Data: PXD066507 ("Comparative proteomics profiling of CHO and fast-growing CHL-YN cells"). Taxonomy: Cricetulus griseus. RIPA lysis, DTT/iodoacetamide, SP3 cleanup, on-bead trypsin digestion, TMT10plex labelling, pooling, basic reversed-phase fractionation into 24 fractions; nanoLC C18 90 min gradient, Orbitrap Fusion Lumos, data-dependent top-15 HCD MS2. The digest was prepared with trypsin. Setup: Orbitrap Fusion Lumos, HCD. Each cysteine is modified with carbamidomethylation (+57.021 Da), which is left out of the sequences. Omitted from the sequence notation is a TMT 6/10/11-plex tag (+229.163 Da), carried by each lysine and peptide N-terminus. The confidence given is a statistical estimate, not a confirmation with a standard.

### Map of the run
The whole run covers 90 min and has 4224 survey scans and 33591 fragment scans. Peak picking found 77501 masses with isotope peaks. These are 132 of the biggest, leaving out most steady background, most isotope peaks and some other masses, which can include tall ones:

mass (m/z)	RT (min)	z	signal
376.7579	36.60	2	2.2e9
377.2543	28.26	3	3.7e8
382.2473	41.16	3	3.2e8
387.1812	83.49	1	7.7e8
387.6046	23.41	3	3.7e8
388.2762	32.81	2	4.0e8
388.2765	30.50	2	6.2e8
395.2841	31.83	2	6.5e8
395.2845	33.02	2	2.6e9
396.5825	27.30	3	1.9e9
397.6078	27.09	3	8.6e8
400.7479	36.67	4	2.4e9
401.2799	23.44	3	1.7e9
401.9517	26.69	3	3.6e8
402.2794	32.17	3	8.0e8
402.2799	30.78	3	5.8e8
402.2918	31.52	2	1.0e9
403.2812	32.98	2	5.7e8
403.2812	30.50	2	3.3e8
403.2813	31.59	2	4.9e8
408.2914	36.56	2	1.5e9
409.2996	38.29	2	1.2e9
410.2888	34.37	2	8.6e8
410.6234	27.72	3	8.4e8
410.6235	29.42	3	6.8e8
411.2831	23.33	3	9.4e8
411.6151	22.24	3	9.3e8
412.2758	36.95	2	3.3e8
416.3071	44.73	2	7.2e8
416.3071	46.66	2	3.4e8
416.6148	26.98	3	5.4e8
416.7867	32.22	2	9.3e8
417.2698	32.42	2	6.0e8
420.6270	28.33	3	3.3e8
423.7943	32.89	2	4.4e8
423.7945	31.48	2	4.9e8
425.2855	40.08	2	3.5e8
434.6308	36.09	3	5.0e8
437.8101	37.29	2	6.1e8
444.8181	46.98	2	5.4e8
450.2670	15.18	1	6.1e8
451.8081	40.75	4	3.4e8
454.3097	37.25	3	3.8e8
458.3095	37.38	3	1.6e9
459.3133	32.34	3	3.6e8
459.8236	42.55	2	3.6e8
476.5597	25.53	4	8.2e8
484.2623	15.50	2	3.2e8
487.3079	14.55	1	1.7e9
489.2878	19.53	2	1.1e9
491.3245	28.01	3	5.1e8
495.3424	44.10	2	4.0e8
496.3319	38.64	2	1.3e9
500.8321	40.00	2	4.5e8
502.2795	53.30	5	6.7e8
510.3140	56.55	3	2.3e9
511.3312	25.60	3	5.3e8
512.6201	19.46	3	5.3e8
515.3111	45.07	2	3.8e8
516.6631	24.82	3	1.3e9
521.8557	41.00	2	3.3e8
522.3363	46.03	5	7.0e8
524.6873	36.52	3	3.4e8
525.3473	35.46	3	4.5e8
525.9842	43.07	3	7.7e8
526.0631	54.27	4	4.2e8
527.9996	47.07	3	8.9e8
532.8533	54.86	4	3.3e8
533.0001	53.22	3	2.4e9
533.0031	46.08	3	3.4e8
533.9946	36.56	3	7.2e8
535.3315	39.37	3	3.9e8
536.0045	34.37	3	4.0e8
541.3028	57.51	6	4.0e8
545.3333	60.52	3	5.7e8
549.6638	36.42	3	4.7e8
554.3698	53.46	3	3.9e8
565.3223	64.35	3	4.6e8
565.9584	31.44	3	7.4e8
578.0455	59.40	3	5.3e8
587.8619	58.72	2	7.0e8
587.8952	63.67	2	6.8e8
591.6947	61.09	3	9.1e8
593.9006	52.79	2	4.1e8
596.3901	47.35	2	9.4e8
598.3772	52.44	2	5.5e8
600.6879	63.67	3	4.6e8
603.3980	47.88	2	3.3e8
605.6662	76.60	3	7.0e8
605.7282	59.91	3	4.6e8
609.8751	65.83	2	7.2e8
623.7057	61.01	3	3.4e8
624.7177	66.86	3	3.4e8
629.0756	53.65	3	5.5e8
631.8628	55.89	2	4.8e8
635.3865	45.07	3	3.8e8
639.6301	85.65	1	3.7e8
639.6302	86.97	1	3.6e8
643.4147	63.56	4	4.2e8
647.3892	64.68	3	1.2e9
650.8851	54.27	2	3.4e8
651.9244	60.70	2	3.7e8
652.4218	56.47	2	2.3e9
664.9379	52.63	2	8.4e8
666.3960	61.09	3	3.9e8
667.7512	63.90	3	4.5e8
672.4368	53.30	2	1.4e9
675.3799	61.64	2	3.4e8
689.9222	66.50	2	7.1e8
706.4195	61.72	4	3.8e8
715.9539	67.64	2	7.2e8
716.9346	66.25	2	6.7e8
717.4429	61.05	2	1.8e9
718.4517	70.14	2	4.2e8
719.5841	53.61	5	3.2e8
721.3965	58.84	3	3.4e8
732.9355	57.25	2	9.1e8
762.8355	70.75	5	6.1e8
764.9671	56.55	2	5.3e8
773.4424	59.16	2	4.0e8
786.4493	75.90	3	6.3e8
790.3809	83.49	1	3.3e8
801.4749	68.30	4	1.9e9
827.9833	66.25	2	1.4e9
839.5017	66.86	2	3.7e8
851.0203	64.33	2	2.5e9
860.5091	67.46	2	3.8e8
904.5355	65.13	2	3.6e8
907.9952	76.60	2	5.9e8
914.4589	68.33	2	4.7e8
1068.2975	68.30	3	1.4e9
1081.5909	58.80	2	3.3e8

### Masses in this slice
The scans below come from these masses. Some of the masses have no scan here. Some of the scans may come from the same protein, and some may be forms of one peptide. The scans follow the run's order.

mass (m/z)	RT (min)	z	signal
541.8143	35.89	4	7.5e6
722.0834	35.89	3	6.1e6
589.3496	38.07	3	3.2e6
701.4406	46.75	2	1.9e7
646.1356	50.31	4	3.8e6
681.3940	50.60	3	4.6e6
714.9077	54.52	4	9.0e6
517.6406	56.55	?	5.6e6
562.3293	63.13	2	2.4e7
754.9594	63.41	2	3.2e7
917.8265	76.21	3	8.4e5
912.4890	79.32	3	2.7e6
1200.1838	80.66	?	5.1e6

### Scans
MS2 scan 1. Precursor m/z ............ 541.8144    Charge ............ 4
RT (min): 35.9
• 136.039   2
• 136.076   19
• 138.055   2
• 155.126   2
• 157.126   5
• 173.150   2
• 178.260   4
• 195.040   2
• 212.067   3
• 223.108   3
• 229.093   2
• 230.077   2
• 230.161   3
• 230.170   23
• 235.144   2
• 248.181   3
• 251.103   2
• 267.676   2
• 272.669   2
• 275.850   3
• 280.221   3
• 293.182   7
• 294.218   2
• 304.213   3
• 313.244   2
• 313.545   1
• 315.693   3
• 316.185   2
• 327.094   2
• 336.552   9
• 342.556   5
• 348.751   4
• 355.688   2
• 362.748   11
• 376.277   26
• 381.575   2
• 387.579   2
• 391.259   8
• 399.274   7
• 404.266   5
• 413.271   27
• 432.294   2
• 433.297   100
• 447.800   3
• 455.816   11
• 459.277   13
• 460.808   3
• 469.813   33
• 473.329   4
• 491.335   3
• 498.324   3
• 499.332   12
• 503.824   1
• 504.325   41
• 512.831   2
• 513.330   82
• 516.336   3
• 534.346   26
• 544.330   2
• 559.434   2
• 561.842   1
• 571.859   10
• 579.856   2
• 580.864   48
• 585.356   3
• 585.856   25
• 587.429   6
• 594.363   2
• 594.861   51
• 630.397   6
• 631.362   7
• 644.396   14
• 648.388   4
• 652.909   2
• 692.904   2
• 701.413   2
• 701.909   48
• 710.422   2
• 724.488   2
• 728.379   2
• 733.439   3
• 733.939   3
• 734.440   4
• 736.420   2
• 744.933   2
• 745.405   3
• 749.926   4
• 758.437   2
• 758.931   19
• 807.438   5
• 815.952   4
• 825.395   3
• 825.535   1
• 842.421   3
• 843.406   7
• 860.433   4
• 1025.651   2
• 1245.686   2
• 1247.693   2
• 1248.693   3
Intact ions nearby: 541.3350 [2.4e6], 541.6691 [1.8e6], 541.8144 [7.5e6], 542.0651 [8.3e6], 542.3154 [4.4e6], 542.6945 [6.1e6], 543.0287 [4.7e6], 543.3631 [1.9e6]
Matched peaks: 136.076 is Imm-Y, 223.108 is int SY-CO, 229.093 is int NN, 230.077 is int DN, 230.170 is tag ion, 251.103 is int SY, 267.676 is y3^2, 275.850 is b3^3, 294.218 is b1^2, 313.545 is b4^3, 315.693 is y4-H2O^2, 316.185 is y4-NH3^2, 342.556 is b5^3, 362.748 is b2^2, 376.277 is y1, 404.266 is b3-H2O^2, 413.271 is b3^2, 433.297 is y2, 460.808 is b4-H2O^2, 469.813 is b4^2, 504.325 is b5-H2O^2, 513.330 is b5^2, 516.336 is y3-H2O, 534.346 is y3, 559.434 is a1, 585.856 is b6-H2O^2, 587.429 is b1, 594.861 is b6^2, 631.362 is y4-NH3, 644.396 is b7^2, 648.388 is y4, 692.904 is b8-H2O^2, 701.909 is b8^2, 724.488 is b2, 745.405 is y5-NH3, 749.926 is b9-H2O^2, 758.931 is b9^2, 807.438 is b10-NH3^2, 815.952 is b10^2, 825.535 is b3, 860.433 is y6-NH3, 1025.651 is b5
Sequences that fit:
1. KHTLSYVDNNTGK: 0.99
Protein: Succinate dehydrogenase [ubiquinone] flavoprotein subunit, mitochondrial (Sdha, A0A3L7I877)

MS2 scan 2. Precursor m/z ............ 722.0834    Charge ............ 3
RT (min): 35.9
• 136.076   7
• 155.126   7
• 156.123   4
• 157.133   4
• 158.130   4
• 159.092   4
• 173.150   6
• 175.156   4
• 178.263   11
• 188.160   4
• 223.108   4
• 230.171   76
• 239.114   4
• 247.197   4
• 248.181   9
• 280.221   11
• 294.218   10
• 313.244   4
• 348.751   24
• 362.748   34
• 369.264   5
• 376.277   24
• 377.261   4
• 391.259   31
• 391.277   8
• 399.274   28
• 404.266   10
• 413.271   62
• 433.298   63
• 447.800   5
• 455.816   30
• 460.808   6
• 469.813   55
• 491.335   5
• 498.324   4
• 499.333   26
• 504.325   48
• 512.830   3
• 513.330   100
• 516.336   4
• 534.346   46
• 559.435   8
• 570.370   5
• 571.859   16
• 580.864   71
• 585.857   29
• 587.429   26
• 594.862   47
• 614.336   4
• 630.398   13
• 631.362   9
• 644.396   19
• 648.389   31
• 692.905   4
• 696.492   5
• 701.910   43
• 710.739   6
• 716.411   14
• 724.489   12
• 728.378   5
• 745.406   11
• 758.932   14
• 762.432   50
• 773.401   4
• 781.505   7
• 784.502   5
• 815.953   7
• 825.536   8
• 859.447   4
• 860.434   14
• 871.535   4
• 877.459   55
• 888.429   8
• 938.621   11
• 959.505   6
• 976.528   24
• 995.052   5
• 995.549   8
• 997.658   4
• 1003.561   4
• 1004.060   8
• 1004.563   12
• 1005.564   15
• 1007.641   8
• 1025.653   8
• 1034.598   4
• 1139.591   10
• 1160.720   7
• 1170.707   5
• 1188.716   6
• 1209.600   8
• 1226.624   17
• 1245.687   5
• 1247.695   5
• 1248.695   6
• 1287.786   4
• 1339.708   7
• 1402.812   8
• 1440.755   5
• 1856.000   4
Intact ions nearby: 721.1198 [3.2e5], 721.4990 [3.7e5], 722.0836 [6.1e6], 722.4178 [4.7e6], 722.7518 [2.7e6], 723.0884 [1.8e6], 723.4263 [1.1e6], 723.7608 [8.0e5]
The same neutral mass as scan 1, at another charge and at about the same time. Shared peaks include scan 1's b7^2, b8^2, b9^2, b10^2, y1, y2, y3 and y4.
Matched peaks: 136.076 is Imm-Y, 230.171 is tag ion, 239.114 is int HT, 294.218 is b1^2, 362.748 is b2^2, 376.277 is y1, 404.266 is b3-H2O^2, 413.271 is b3^2, 433.298 is y2, 460.808 is b4-H2O^2, 469.813 is b4^2, 504.325 is b5-H2O^2, 513.330 is b5^2, 516.336 is y3-H2O, 534.346 is y3, 559.435 is a1, 585.857 is b6-H2O^2, 587.429 is b1, 594.862 is b6^2, 631.362 is y4-NH3, 644.396 is b7^2, 648.389 is y4, 692.905 is b8-H2O^2, 696.492 is a2, 701.910 is b8^2, 716.411 is p-NH3^3, 724.489 is b2, 745.406 is y5-NH3, 758.932 is b9^2, 762.432 is y5, 815.953 is b10^2, 825.536 is b3, 859.447 is y6-H2O, 860.434 is y6-NH3, 877.459 is y6, 938.621 is b4, 959.505 is y7-NH3, 976.528 is y7, 997.658 is a5, 1007.641 is b5-H2O, 1025.653 is b5, 1139.591 is y8, 1160.720 is a6, 1170.707 is b6-H2O, 1188.716 is b6, 1209.600 is y9-NH3, 1226.624 is y9, 1287.786 is b7, 1339.708 is y10, 1402.812 is b8, 1440.755 is y11
Sequences that fit:
1. KHTLSYVDNNTGK: 0.99
Protein: Succinate dehydrogenase [ubiquinone] flavoprotein subunit, mitochondrial (Sdha, A0A3L7I877)

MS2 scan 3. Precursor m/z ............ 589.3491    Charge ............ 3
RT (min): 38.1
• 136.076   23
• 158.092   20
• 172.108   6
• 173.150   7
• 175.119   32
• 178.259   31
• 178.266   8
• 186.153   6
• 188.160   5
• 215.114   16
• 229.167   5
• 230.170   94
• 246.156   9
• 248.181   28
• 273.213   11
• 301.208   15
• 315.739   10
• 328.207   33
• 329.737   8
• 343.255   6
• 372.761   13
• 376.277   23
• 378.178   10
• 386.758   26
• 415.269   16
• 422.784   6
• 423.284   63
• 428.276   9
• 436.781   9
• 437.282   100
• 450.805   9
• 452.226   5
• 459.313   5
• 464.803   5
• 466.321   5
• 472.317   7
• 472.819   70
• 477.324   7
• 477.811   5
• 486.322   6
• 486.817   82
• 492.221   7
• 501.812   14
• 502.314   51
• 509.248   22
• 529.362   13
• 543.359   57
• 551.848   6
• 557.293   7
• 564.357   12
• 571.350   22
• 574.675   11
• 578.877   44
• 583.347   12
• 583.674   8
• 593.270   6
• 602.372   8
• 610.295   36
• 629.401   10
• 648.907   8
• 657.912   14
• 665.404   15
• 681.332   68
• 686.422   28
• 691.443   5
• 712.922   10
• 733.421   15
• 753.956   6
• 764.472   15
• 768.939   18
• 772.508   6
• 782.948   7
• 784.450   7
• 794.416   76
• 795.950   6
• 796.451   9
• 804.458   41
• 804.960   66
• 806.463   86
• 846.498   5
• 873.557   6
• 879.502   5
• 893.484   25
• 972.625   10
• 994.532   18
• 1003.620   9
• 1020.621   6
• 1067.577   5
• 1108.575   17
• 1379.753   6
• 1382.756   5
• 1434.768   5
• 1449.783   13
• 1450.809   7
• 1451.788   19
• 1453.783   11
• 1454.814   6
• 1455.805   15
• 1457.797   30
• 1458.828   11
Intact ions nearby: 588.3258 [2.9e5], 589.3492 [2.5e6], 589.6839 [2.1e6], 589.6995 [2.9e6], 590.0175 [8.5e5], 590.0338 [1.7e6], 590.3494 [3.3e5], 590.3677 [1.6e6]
Matched peaks: 136.076 is Imm-Y, 158.092 is y1-NH3, 175.119 is y1, 215.114 is y2-NH3, 230.170 is tag ion, 273.213 is a1, 301.208 is b1, 329.737 is b2^2, 378.178 is y3-NH3, 386.758 is b3^2, 428.276 is b4-H2O^2, 437.282 is b4^2, 452.226 is y4, 477.811 is b5-H2O^2, 486.817 is b5^2, 492.221 is y5-NH3, 509.248 is y5, 543.359 is b6^2, 578.877 is b7^2, 583.347 is p-H2O^3, 583.674 is p-NH3^3, 593.270 is y6-NH3, 610.295 is y6, 629.401 is b8^2, 648.907 is b9-H2O^2, 657.912 is b9^2, 681.332 is y7, 686.422 is b10^2, 733.421 is y12^2, 772.508 is b3, 794.416 is y8, 873.557 is b4, 893.484 is y9, 972.625 is b5, 994.532 is y10, 1108.575 is y11
Sequences that fit:
1. AKNTVIATGGYGR: 0.99
Protein: Succinate dehydrogenase [ubiquinone] flavoprotein subunit, mitochondrial (Sdha, A0A3L7I877)
Looks chimeric with: IKTSDVTSTK [z=3] - 376.277 is y1, 477.324 is y2, 564.357 is y3, 665.404 is y4, 764.472 is y5, 879.502 is y6, 1003.620 is b5, 1067.577 is y8

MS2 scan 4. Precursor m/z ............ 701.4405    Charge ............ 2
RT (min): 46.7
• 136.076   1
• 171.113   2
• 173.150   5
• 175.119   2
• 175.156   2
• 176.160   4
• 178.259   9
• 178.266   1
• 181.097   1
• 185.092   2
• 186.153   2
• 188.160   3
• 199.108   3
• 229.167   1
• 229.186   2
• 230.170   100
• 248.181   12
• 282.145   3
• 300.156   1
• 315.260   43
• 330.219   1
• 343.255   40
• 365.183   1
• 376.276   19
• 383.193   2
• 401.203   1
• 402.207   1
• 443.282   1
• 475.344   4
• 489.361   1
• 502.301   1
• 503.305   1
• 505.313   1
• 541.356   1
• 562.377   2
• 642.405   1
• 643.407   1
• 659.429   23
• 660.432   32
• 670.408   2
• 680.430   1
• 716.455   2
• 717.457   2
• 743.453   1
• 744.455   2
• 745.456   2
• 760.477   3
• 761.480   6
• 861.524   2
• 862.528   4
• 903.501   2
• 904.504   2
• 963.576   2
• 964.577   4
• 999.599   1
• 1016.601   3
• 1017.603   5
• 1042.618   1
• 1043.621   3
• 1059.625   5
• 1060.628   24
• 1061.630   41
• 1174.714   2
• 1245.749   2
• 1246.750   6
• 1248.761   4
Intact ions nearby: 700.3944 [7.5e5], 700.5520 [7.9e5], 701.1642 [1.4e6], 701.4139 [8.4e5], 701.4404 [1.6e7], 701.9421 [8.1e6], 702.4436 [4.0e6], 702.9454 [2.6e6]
Matched peaks: 230.170 is tag ion, 282.145 is int PTT-H2O, 300.156 is int PTT, 315.260 is a1, 330.219 is y4^2, 343.255 is b1, 376.276 is y1, 401.203 is int PTTT, 475.344 is y2, 541.356 is b3, 562.377 is y3, 642.405 is b4, 659.429 is y4, 743.453 is b5, 760.477 is y5, 861.524 is y6, 1059.625 is y8
Sequences that fit:
1. IPTTTPSVK: 0.99
Protein: NADPH--cytochrome P450 reductase (POR, A0A8C2ML29)

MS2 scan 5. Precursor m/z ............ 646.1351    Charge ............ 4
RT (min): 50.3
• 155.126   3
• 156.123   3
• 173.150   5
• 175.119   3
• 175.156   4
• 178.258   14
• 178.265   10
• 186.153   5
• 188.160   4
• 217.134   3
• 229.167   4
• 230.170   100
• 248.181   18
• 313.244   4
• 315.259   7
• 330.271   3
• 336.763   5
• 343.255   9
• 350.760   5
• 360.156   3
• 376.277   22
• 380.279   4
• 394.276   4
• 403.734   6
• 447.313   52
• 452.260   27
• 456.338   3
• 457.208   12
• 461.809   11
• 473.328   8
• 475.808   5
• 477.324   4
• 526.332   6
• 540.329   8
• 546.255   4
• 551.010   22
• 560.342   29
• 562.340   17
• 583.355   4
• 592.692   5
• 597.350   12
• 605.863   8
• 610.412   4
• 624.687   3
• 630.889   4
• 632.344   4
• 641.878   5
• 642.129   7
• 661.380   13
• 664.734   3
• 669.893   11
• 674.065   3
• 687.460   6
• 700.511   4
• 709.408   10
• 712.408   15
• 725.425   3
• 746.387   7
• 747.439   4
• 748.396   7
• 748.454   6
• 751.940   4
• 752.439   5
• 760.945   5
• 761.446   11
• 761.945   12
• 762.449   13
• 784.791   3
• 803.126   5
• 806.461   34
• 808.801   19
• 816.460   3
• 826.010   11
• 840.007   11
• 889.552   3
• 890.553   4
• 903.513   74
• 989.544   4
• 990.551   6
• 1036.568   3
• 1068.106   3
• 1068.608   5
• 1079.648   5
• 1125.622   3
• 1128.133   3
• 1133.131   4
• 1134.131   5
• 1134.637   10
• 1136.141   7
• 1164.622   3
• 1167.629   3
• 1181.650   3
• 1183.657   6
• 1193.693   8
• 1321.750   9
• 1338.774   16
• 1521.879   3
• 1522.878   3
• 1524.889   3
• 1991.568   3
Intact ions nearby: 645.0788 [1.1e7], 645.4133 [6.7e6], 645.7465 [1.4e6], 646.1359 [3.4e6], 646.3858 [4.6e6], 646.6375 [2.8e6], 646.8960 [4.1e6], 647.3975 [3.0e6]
Matched peaks: 230.170 is tag ion, 315.259 is a1, 343.255 is b1, 350.760 is b2^2, 360.156 is int PFD, 376.277 is y1, 394.276 is b3^2, 403.734 is y5^2, 447.313 is y2, 452.260 is y6^2, 457.208 is int PPFD, 475.808 is b4^2, 540.329 is b5^2, 560.342 is b8^3, 562.340 is y3, 592.692 is b9^3, 597.350 is b6^2, 630.889 is y7^2, 641.878 is p-NH3^4, 642.129 is p-NH3^4 iso1, 661.380 is b7^2, 674.065 is b11^3, 700.511 is b2, 709.408 is y4, 712.408 is b12^3, 751.940 is y9^2, 752.439 is y9^2 iso1, 806.461 is y5, 816.460 is y10^2, 840.007 is b8^2, 903.513 is y6, 1068.106 is b12^2, 1068.608 is b12^2 iso1, 1079.648 is b5, 1193.693 is b6, 1321.750 is b7
Sequences that fit:
1. LKSYENQKPPFDAK: 0.99
Protein: NADPH--cytochrome P450 reductase (POR, A0A8C2ML29)

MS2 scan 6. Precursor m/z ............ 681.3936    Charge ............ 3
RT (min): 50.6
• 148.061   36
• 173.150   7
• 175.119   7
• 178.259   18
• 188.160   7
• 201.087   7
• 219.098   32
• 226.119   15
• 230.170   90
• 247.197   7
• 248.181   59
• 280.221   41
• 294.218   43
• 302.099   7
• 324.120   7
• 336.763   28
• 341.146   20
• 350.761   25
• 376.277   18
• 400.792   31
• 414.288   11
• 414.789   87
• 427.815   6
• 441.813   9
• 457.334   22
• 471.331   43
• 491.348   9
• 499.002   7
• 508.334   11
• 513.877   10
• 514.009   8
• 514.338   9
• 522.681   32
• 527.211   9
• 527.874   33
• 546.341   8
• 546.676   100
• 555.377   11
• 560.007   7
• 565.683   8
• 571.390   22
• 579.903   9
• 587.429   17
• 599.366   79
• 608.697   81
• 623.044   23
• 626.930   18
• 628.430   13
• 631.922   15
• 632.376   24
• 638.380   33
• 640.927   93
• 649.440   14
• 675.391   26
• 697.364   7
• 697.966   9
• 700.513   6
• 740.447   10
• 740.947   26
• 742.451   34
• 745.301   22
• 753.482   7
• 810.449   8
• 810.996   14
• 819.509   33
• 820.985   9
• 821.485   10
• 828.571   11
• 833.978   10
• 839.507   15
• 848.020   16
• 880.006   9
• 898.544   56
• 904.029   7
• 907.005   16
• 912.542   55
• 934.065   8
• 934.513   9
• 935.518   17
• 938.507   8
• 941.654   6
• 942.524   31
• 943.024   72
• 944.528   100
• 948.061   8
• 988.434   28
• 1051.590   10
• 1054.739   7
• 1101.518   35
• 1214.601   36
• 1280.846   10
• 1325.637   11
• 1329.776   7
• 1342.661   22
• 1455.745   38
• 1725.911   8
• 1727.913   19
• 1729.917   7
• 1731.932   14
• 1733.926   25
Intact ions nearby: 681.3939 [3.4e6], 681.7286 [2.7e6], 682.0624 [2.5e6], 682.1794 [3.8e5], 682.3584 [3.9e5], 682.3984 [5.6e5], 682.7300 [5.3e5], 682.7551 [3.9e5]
Matched peaks: 148.061 is y1, 201.087 is y2-H2O, 219.098 is y2, 230.170 is tag ion, 294.218 is b1^2, 302.099 is int DGE, 341.146 is int PQD, 350.761 is b2^2, 414.789 is b3^2, 471.331 is b4^2, 527.211 is int PQDGE, 527.874 is b5^2, 571.390 is b6^2, 587.429 is b1, 640.927 is b7-NH3^2, 649.440 is b7^2, 675.391 is p-H2O^3, 697.966 is b8^2, 700.513 is b2, 745.301 is y7, 753.482 is b9-NH3^2, 810.996 is b10-NH3^2, 819.509 is b10^2, 828.571 is b3, 839.507 is b11-NH3^2, 848.020 is b11^2, 904.029 is b12-NH3^2, 912.542 is b12^2, 941.654 is b4, 948.061 is b13^2, 988.434 is y9, 1054.739 is b5, 1101.518 is y10, 1214.601 is y11, 1280.846 is b7-NH3, 1325.637 is y12-NH3, 1342.661 is y12, 1455.745 is y13
Sequences that fit:
1. KLQLLSRPQDGEAE: 0.99
Protein: Nurim (Nrm, G3HQQ1)

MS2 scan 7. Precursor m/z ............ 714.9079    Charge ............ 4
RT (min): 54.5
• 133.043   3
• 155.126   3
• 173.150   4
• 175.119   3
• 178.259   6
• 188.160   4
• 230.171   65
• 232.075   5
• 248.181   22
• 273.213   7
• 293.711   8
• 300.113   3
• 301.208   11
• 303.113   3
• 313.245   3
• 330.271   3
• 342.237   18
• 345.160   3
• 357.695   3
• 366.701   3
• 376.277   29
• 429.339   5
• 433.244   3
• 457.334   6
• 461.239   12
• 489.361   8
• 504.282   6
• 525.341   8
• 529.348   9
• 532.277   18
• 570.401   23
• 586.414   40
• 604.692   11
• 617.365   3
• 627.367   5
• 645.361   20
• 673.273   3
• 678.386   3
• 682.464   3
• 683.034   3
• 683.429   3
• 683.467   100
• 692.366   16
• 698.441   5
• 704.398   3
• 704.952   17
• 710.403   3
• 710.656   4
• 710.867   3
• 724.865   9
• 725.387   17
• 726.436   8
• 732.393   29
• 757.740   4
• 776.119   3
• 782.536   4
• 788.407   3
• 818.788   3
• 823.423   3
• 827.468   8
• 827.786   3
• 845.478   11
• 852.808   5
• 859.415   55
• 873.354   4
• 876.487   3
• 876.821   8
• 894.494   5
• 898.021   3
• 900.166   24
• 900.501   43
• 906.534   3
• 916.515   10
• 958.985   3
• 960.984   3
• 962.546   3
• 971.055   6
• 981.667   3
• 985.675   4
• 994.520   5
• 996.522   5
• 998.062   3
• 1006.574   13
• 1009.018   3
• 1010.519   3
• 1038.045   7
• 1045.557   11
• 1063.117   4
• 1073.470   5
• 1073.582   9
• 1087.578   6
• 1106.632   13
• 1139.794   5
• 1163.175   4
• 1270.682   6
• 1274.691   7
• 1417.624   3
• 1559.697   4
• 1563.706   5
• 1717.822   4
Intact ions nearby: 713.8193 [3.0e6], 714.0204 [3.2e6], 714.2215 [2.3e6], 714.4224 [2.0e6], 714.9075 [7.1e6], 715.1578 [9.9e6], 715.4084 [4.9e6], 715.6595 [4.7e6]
Matched peaks: 133.043 is Imm-C(cam), 230.171 is tag ion, 232.075 is int CA, 273.213 is a1, 293.711 is y3^2, 301.208 is b1, 342.237 is y4^2, 345.160 is int CAL, 376.277 is y1, 429.339 is int KV-CO, 433.244 is a2, 457.334 is int KV, 461.239 is b2, 489.361 is y2, 504.282 is a3, 532.277 is b3, 570.401 is y6^2, 586.414 is y3, 604.692 is y12^3, 617.365 is a4, 627.367 is int PGDK, 645.361 is b4, 683.467 is y4, 692.366 is b15^3, 704.398 is a5, 704.952 is y9^2, 710.403 is p-H2O^4, 710.656 is p-NH3^4, 724.865 is b11^2, 725.387 is b16^3, 726.436 is int PGDKV, 732.393 is b5, 757.740 is b17^3, 782.536 is y5, 827.468 is b6-H2O, 827.786 is b19^3, 845.478 is b6, 852.808 is y19^3, 859.415 is b14^2, 898.021 is y12-NH3^2, 906.534 is y12^2, 916.515 is b7, 962.546 is y13-NH3^2, 971.055 is y13^2, 998.062 is y14-NH3^2, 1006.574 is y14^2, 1038.045 is b15^2, 1045.557 is b8, 1063.117 is y15^2, 1087.578 is b16^2, 1106.632 is y16^2, 1139.794 is y6, 1163.175 is y17^2, 1717.822 is b14
Sequences that fit:
1. ACALSIAESCRPGDKVPPIK: 0.99
Protein: Succinate dehydrogenase [ubiquinone] flavoprotein subunit, mitochondrial (Sdha, A0A3L7I877)

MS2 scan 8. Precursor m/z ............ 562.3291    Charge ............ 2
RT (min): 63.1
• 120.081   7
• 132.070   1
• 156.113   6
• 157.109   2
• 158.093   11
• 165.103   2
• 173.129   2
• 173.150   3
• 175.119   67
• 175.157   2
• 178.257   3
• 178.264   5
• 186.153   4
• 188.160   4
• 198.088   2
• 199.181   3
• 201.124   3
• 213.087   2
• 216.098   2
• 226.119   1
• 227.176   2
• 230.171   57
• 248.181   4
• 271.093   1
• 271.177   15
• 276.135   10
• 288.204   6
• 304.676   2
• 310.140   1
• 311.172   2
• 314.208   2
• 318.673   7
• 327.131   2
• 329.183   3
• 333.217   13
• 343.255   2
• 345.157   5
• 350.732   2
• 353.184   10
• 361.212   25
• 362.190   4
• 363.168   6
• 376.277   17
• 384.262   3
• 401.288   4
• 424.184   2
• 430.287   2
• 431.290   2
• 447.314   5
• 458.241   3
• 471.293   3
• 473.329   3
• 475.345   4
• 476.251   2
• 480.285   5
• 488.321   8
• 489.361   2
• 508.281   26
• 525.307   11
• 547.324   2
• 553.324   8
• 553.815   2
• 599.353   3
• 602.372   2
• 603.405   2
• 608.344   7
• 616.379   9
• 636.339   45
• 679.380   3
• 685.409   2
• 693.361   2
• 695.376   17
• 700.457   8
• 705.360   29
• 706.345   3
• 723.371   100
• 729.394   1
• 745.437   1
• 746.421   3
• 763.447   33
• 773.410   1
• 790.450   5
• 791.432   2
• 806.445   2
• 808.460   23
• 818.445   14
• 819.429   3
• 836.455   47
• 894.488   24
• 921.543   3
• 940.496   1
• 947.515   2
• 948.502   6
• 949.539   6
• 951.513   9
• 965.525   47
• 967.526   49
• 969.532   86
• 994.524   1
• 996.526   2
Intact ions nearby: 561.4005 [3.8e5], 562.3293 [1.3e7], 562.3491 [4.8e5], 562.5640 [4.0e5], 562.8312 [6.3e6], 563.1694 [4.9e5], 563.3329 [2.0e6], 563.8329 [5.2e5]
Matched peaks: 120.081 is Imm-F, 157.109 is y1-H2O, 158.093 is y1-NH3, 173.129 is int SL-CO, 175.119 is y1, 198.088 is int QS-H2O, 199.181 is int LI-CO, 201.124 is int SL, 216.098 is int QS, 227.176 is int LI, 230.171 is tag ion, 271.177 is y2-NH3, 276.135 is int FQ, 288.204 is y2, 311.172 is int QSL-H2O, 314.208 is int SLI, 329.183 is int QSL, 333.217 is a1, 345.157 is int FQS-H2O, 361.212 is b1, 363.168 is int FQS, 384.262 is y3-NH3, 401.288 is y3, 471.293 is y4-NH3, 476.251 is int FQSL, 480.285 is a2, 488.321 is y4, 508.281 is b2, 553.324 is p-H2O^2, 553.815 is p-NH3^2, 599.353 is y5-NH3, 608.344 is a3, 616.379 is y5, 636.339 is b3, 695.376 is a4, 705.360 is b4-H2O, 706.345 is b4-NH3, 723.371 is b4, 745.437 is y6-H2O, 746.421 is y6-NH3, 763.447 is y6, 808.460 is a5, 818.445 is b5-H2O, 819.429 is b5-NH3, 836.455 is b5, 921.543 is a6, 949.539 is b6
Sequences that fit:
1. MFQSLIR: 0.99
Protein: Apoptosis-stimulating of protein 1 (H671_5g14827, A0A061I5N8)

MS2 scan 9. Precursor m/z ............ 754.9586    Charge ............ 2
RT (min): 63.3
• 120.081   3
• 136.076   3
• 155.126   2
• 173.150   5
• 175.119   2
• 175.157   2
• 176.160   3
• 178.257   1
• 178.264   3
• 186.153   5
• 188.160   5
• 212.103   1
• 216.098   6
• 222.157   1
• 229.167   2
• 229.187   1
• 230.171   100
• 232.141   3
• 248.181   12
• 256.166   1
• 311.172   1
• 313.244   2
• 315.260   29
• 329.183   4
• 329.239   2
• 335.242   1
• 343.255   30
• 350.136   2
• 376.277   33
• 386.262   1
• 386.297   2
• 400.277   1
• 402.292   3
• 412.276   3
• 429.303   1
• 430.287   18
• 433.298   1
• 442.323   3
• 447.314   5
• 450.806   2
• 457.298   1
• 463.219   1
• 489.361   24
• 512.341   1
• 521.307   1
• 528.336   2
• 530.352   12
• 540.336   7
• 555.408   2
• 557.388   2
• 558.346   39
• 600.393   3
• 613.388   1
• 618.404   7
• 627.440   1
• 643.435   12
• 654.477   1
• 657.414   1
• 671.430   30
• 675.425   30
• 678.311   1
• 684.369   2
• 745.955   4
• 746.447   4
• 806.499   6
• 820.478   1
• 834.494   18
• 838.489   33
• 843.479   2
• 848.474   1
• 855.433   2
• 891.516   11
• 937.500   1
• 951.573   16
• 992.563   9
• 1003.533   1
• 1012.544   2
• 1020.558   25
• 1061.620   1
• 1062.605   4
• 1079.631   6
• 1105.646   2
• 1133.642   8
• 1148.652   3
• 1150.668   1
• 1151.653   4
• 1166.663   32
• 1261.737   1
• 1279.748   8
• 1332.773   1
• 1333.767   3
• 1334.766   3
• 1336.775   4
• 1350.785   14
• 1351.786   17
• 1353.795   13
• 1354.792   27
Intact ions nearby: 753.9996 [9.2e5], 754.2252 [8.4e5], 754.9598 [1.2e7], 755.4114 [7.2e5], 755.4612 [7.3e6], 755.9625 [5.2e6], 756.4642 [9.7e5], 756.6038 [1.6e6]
Matched peaks: 136.076 is Imm-Y, 216.098 is int SQ, 230.171 is tag ion, 311.172 is int SQL-H2O, 315.260 is a1, 329.183 is int SQL, 343.255 is b1, 350.136 is int YGE, 376.277 is y1, 402.292 is a2, 412.276 is b2-H2O, 430.287 is b2, 463.219 is int LYGE, 489.361 is y2, 530.352 is a3, 540.336 is b3-H2O, 558.346 is b3, 600.393 is y3-H2O, 618.404 is y3, 643.435 is a4, 657.414 is y4-H2O, 671.430 is b4, 675.425 is y4, 745.955 is p-H2O^2, 746.447 is p-NH3^2, 806.499 is a5, 820.478 is y5-H2O, 834.494 is b5, 838.489 is y5, 891.516 is b6, 951.573 is y6, 992.563 is a7, 1003.533 is b7-NH3, 1020.558 is b7, 1061.620 is y7-H2O, 1062.605 is y7-NH3, 1079.631 is y7, 1105.646 is a8, 1133.642 is b8, 1148.652 is y8-H2O, 1166.663 is y8
Sequences that fit:
1. ISQLYGELK: 0.99
Protein: Succinate dehydrogenase [ubiquinone] flavoprotein subunit, mitochondrial (Sdha, A0A3L7I877)

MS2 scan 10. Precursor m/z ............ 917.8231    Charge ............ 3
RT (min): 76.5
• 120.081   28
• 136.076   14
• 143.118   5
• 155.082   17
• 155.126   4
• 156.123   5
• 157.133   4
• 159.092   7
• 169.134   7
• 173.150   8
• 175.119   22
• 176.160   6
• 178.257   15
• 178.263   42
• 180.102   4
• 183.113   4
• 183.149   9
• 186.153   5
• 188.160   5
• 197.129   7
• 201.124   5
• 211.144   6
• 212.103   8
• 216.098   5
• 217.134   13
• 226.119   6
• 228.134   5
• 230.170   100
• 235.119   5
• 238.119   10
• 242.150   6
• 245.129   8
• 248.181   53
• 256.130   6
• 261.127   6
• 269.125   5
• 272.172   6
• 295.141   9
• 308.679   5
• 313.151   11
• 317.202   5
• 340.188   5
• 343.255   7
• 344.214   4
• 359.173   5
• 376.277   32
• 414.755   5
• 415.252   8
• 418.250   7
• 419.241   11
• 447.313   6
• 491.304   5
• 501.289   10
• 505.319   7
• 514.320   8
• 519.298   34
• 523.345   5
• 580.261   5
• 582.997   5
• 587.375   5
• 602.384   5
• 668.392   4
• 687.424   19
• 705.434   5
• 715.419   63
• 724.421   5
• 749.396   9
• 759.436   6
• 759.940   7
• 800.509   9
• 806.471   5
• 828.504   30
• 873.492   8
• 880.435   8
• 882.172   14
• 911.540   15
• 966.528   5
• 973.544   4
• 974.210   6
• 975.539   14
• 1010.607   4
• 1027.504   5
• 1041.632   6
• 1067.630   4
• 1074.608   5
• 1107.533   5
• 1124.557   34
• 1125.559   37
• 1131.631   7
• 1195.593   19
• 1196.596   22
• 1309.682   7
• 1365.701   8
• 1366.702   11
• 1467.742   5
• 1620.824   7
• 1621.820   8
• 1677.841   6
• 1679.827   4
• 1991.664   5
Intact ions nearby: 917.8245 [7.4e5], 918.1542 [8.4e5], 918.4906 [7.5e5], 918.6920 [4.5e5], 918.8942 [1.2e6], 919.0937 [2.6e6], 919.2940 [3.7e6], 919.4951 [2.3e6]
Matched peaks: 120.081 is Imm-F, 175.119 is y1, 212.103 is int GPG, 216.098 is int GTG, 230.170 is tag ion, 238.119 is int PGT-H2O, 242.150 is int GIA, 256.130 is int PGT, 313.151 is int GPGT, 317.202 is b1, 418.250 is b2, 491.304 is a3, 501.289 is b3-H2O, 519.298 is b3, 580.261 is int PFMGF, 687.424 is a5, 715.419 is b5, 749.396 is y6, 800.509 is a6, 828.504 is b6, 880.435 is y7, 911.540 is b7-CH4SO, 975.539 is b7, 1010.607 is b8-CH4SO, 1027.504 is y8, 1067.630 is b9-CH4SO, 1074.608 is b8, 1107.533 is y9-NH3, 1124.557 is y9, 1125.559 is y9 iso1, 1131.631 is b9, 1195.593 is y10, 1196.596 is y10 iso1, 1365.701 is y12, 1366.702 is y12 iso1, 1620.824 is y15, 1621.820 is y15 iso1, 1677.841 is y16
Sequences that fit:
1. STTPVIM(+15.99)VGPGTGIAPFMGFIQER: 0.99
Protein: NADPH--cytochrome P450 reductase (POR, A0A8C2ML29)

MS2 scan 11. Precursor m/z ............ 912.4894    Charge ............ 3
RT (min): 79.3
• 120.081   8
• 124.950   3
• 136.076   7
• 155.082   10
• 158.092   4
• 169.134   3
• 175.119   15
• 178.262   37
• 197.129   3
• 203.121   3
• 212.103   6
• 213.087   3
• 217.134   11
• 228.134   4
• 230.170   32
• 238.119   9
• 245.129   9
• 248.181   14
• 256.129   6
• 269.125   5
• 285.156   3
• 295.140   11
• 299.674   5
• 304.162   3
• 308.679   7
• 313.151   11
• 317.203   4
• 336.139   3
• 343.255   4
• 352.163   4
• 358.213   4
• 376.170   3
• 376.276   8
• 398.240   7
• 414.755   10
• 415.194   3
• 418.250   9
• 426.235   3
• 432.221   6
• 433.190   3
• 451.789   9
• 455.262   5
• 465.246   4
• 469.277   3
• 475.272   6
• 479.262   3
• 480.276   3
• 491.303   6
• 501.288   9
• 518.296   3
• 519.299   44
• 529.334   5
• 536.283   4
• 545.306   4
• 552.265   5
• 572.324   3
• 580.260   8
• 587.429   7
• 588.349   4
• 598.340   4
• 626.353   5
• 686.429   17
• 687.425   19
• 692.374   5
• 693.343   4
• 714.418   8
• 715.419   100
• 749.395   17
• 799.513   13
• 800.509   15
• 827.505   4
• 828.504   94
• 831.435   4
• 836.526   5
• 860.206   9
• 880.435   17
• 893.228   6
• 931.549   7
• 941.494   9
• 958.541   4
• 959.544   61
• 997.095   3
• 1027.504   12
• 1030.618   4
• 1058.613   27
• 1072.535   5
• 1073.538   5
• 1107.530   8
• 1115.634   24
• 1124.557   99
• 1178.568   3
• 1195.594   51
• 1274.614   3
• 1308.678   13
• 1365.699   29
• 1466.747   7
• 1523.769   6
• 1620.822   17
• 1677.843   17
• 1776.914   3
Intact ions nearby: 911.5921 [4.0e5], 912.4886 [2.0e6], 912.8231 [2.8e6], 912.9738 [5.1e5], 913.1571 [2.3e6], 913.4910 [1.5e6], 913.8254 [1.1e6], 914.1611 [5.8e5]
Against scan 10, this peptide measures about 16.00 Da lighter. The peaks in common include that scan's y6, y7, y8, y9, y10, y12, y15 and y16. Moved by the same mass: scan 10's b7 to 959.544, b8 to 1058.613, b9 to 1115.634.
Matched peaks: 120.081 is Imm-F, 155.082 is int GP, 158.092 is y1-NH3, 169.134 is int PV-CO, 175.119 is y1, 197.129 is int PV, 212.103 is int GPG, 217.134 is int PF-CO, 230.170 is tag ion, 238.119 is int PGT-H2O, 245.129 is int PF, 256.129 is int PGT, 304.162 is y2, 313.151 is int GPGT, 317.203 is b1, 336.139 is int FMG, 376.170 is int PFM, 415.194 is y3-NH3, 418.250 is b2, 426.235 is int PGTGI, 432.221 is y3, 433.190 is int PFMG, 491.303 is a3, 501.288 is b3-H2O, 519.299 is b3, 545.306 is y4, 580.260 is int PFMGF, 598.340 is b4-H2O, 687.425 is a5, 692.374 is y5, 693.343 is int PFMGFI, 715.419 is b5, 749.395 is y6, 800.509 is a6, 828.504 is b6, 880.435 is y7, 931.549 is a7, 959.544 is b7, 1027.504 is y8, 1030.618 is a8, 1058.613 is b8, 1107.530 is y9-NH3, 1115.634 is b9, 1124.557 is y9, 1178.568 is y10-NH3, 1195.594 is y10, 1308.678 is y11, 1365.699 is y12, 1466.747 is y13, 1523.769 is y14, 1620.822 is y15, 1677.843 is y16, 1776.914 is y17
Sequences that fit:
1. STTPVIMVGPGTGIAPFMGFIQER: 0.99
Protein: NADPH--cytochrome P450 reductase (POR, A0A8C2ML29)

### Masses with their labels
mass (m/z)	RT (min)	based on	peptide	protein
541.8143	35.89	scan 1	KHTLSYVDNNTGK	Sdha
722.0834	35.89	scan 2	KHTLSYVDNNTGK	Sdha
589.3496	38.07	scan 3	AKNTVIATGGYGR	Sdha
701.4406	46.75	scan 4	IPTTTPSVK	POR
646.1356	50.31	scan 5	LKSYENQKPPFDAK	POR
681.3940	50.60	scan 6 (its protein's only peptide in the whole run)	KLQLLSRPQDGEAE	Nrm (rests on one peptide)
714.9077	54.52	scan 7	ACALSIAESCRPGDKVPPIK	Sdha
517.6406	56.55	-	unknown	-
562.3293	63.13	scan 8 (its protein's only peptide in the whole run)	MFQSLIR	Apoptosis-stimulating of protein 1 (A0A061I5N8) (rests on one peptide)
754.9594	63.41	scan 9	ISQLYGELK	Sdha
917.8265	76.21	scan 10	STTPVIM(+15.99)VGPGTGIAPFMGFIQER	POR
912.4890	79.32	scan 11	STTPVIMVGPGTGIAPFMGFIQER	POR
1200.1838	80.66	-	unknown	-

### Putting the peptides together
- Scans 1, 2, 3, 7 and 9: 4 peptides of Succinate dehydrogenase [ubiquinone] flavoprotein subunit, mitochondrial (Sdha, A0A3L7I877). These scans cover residues 249-261, 466-485, 539-547 and 624-636 of its 664 residues.
- Scans 4, 5, 10 and 11: 3 peptides of NADPH--cytochrome P450 reductase (POR, A0A8C2ML29). These scans cover residues 57-65, 266-279 and 524-547 of its 678 residues.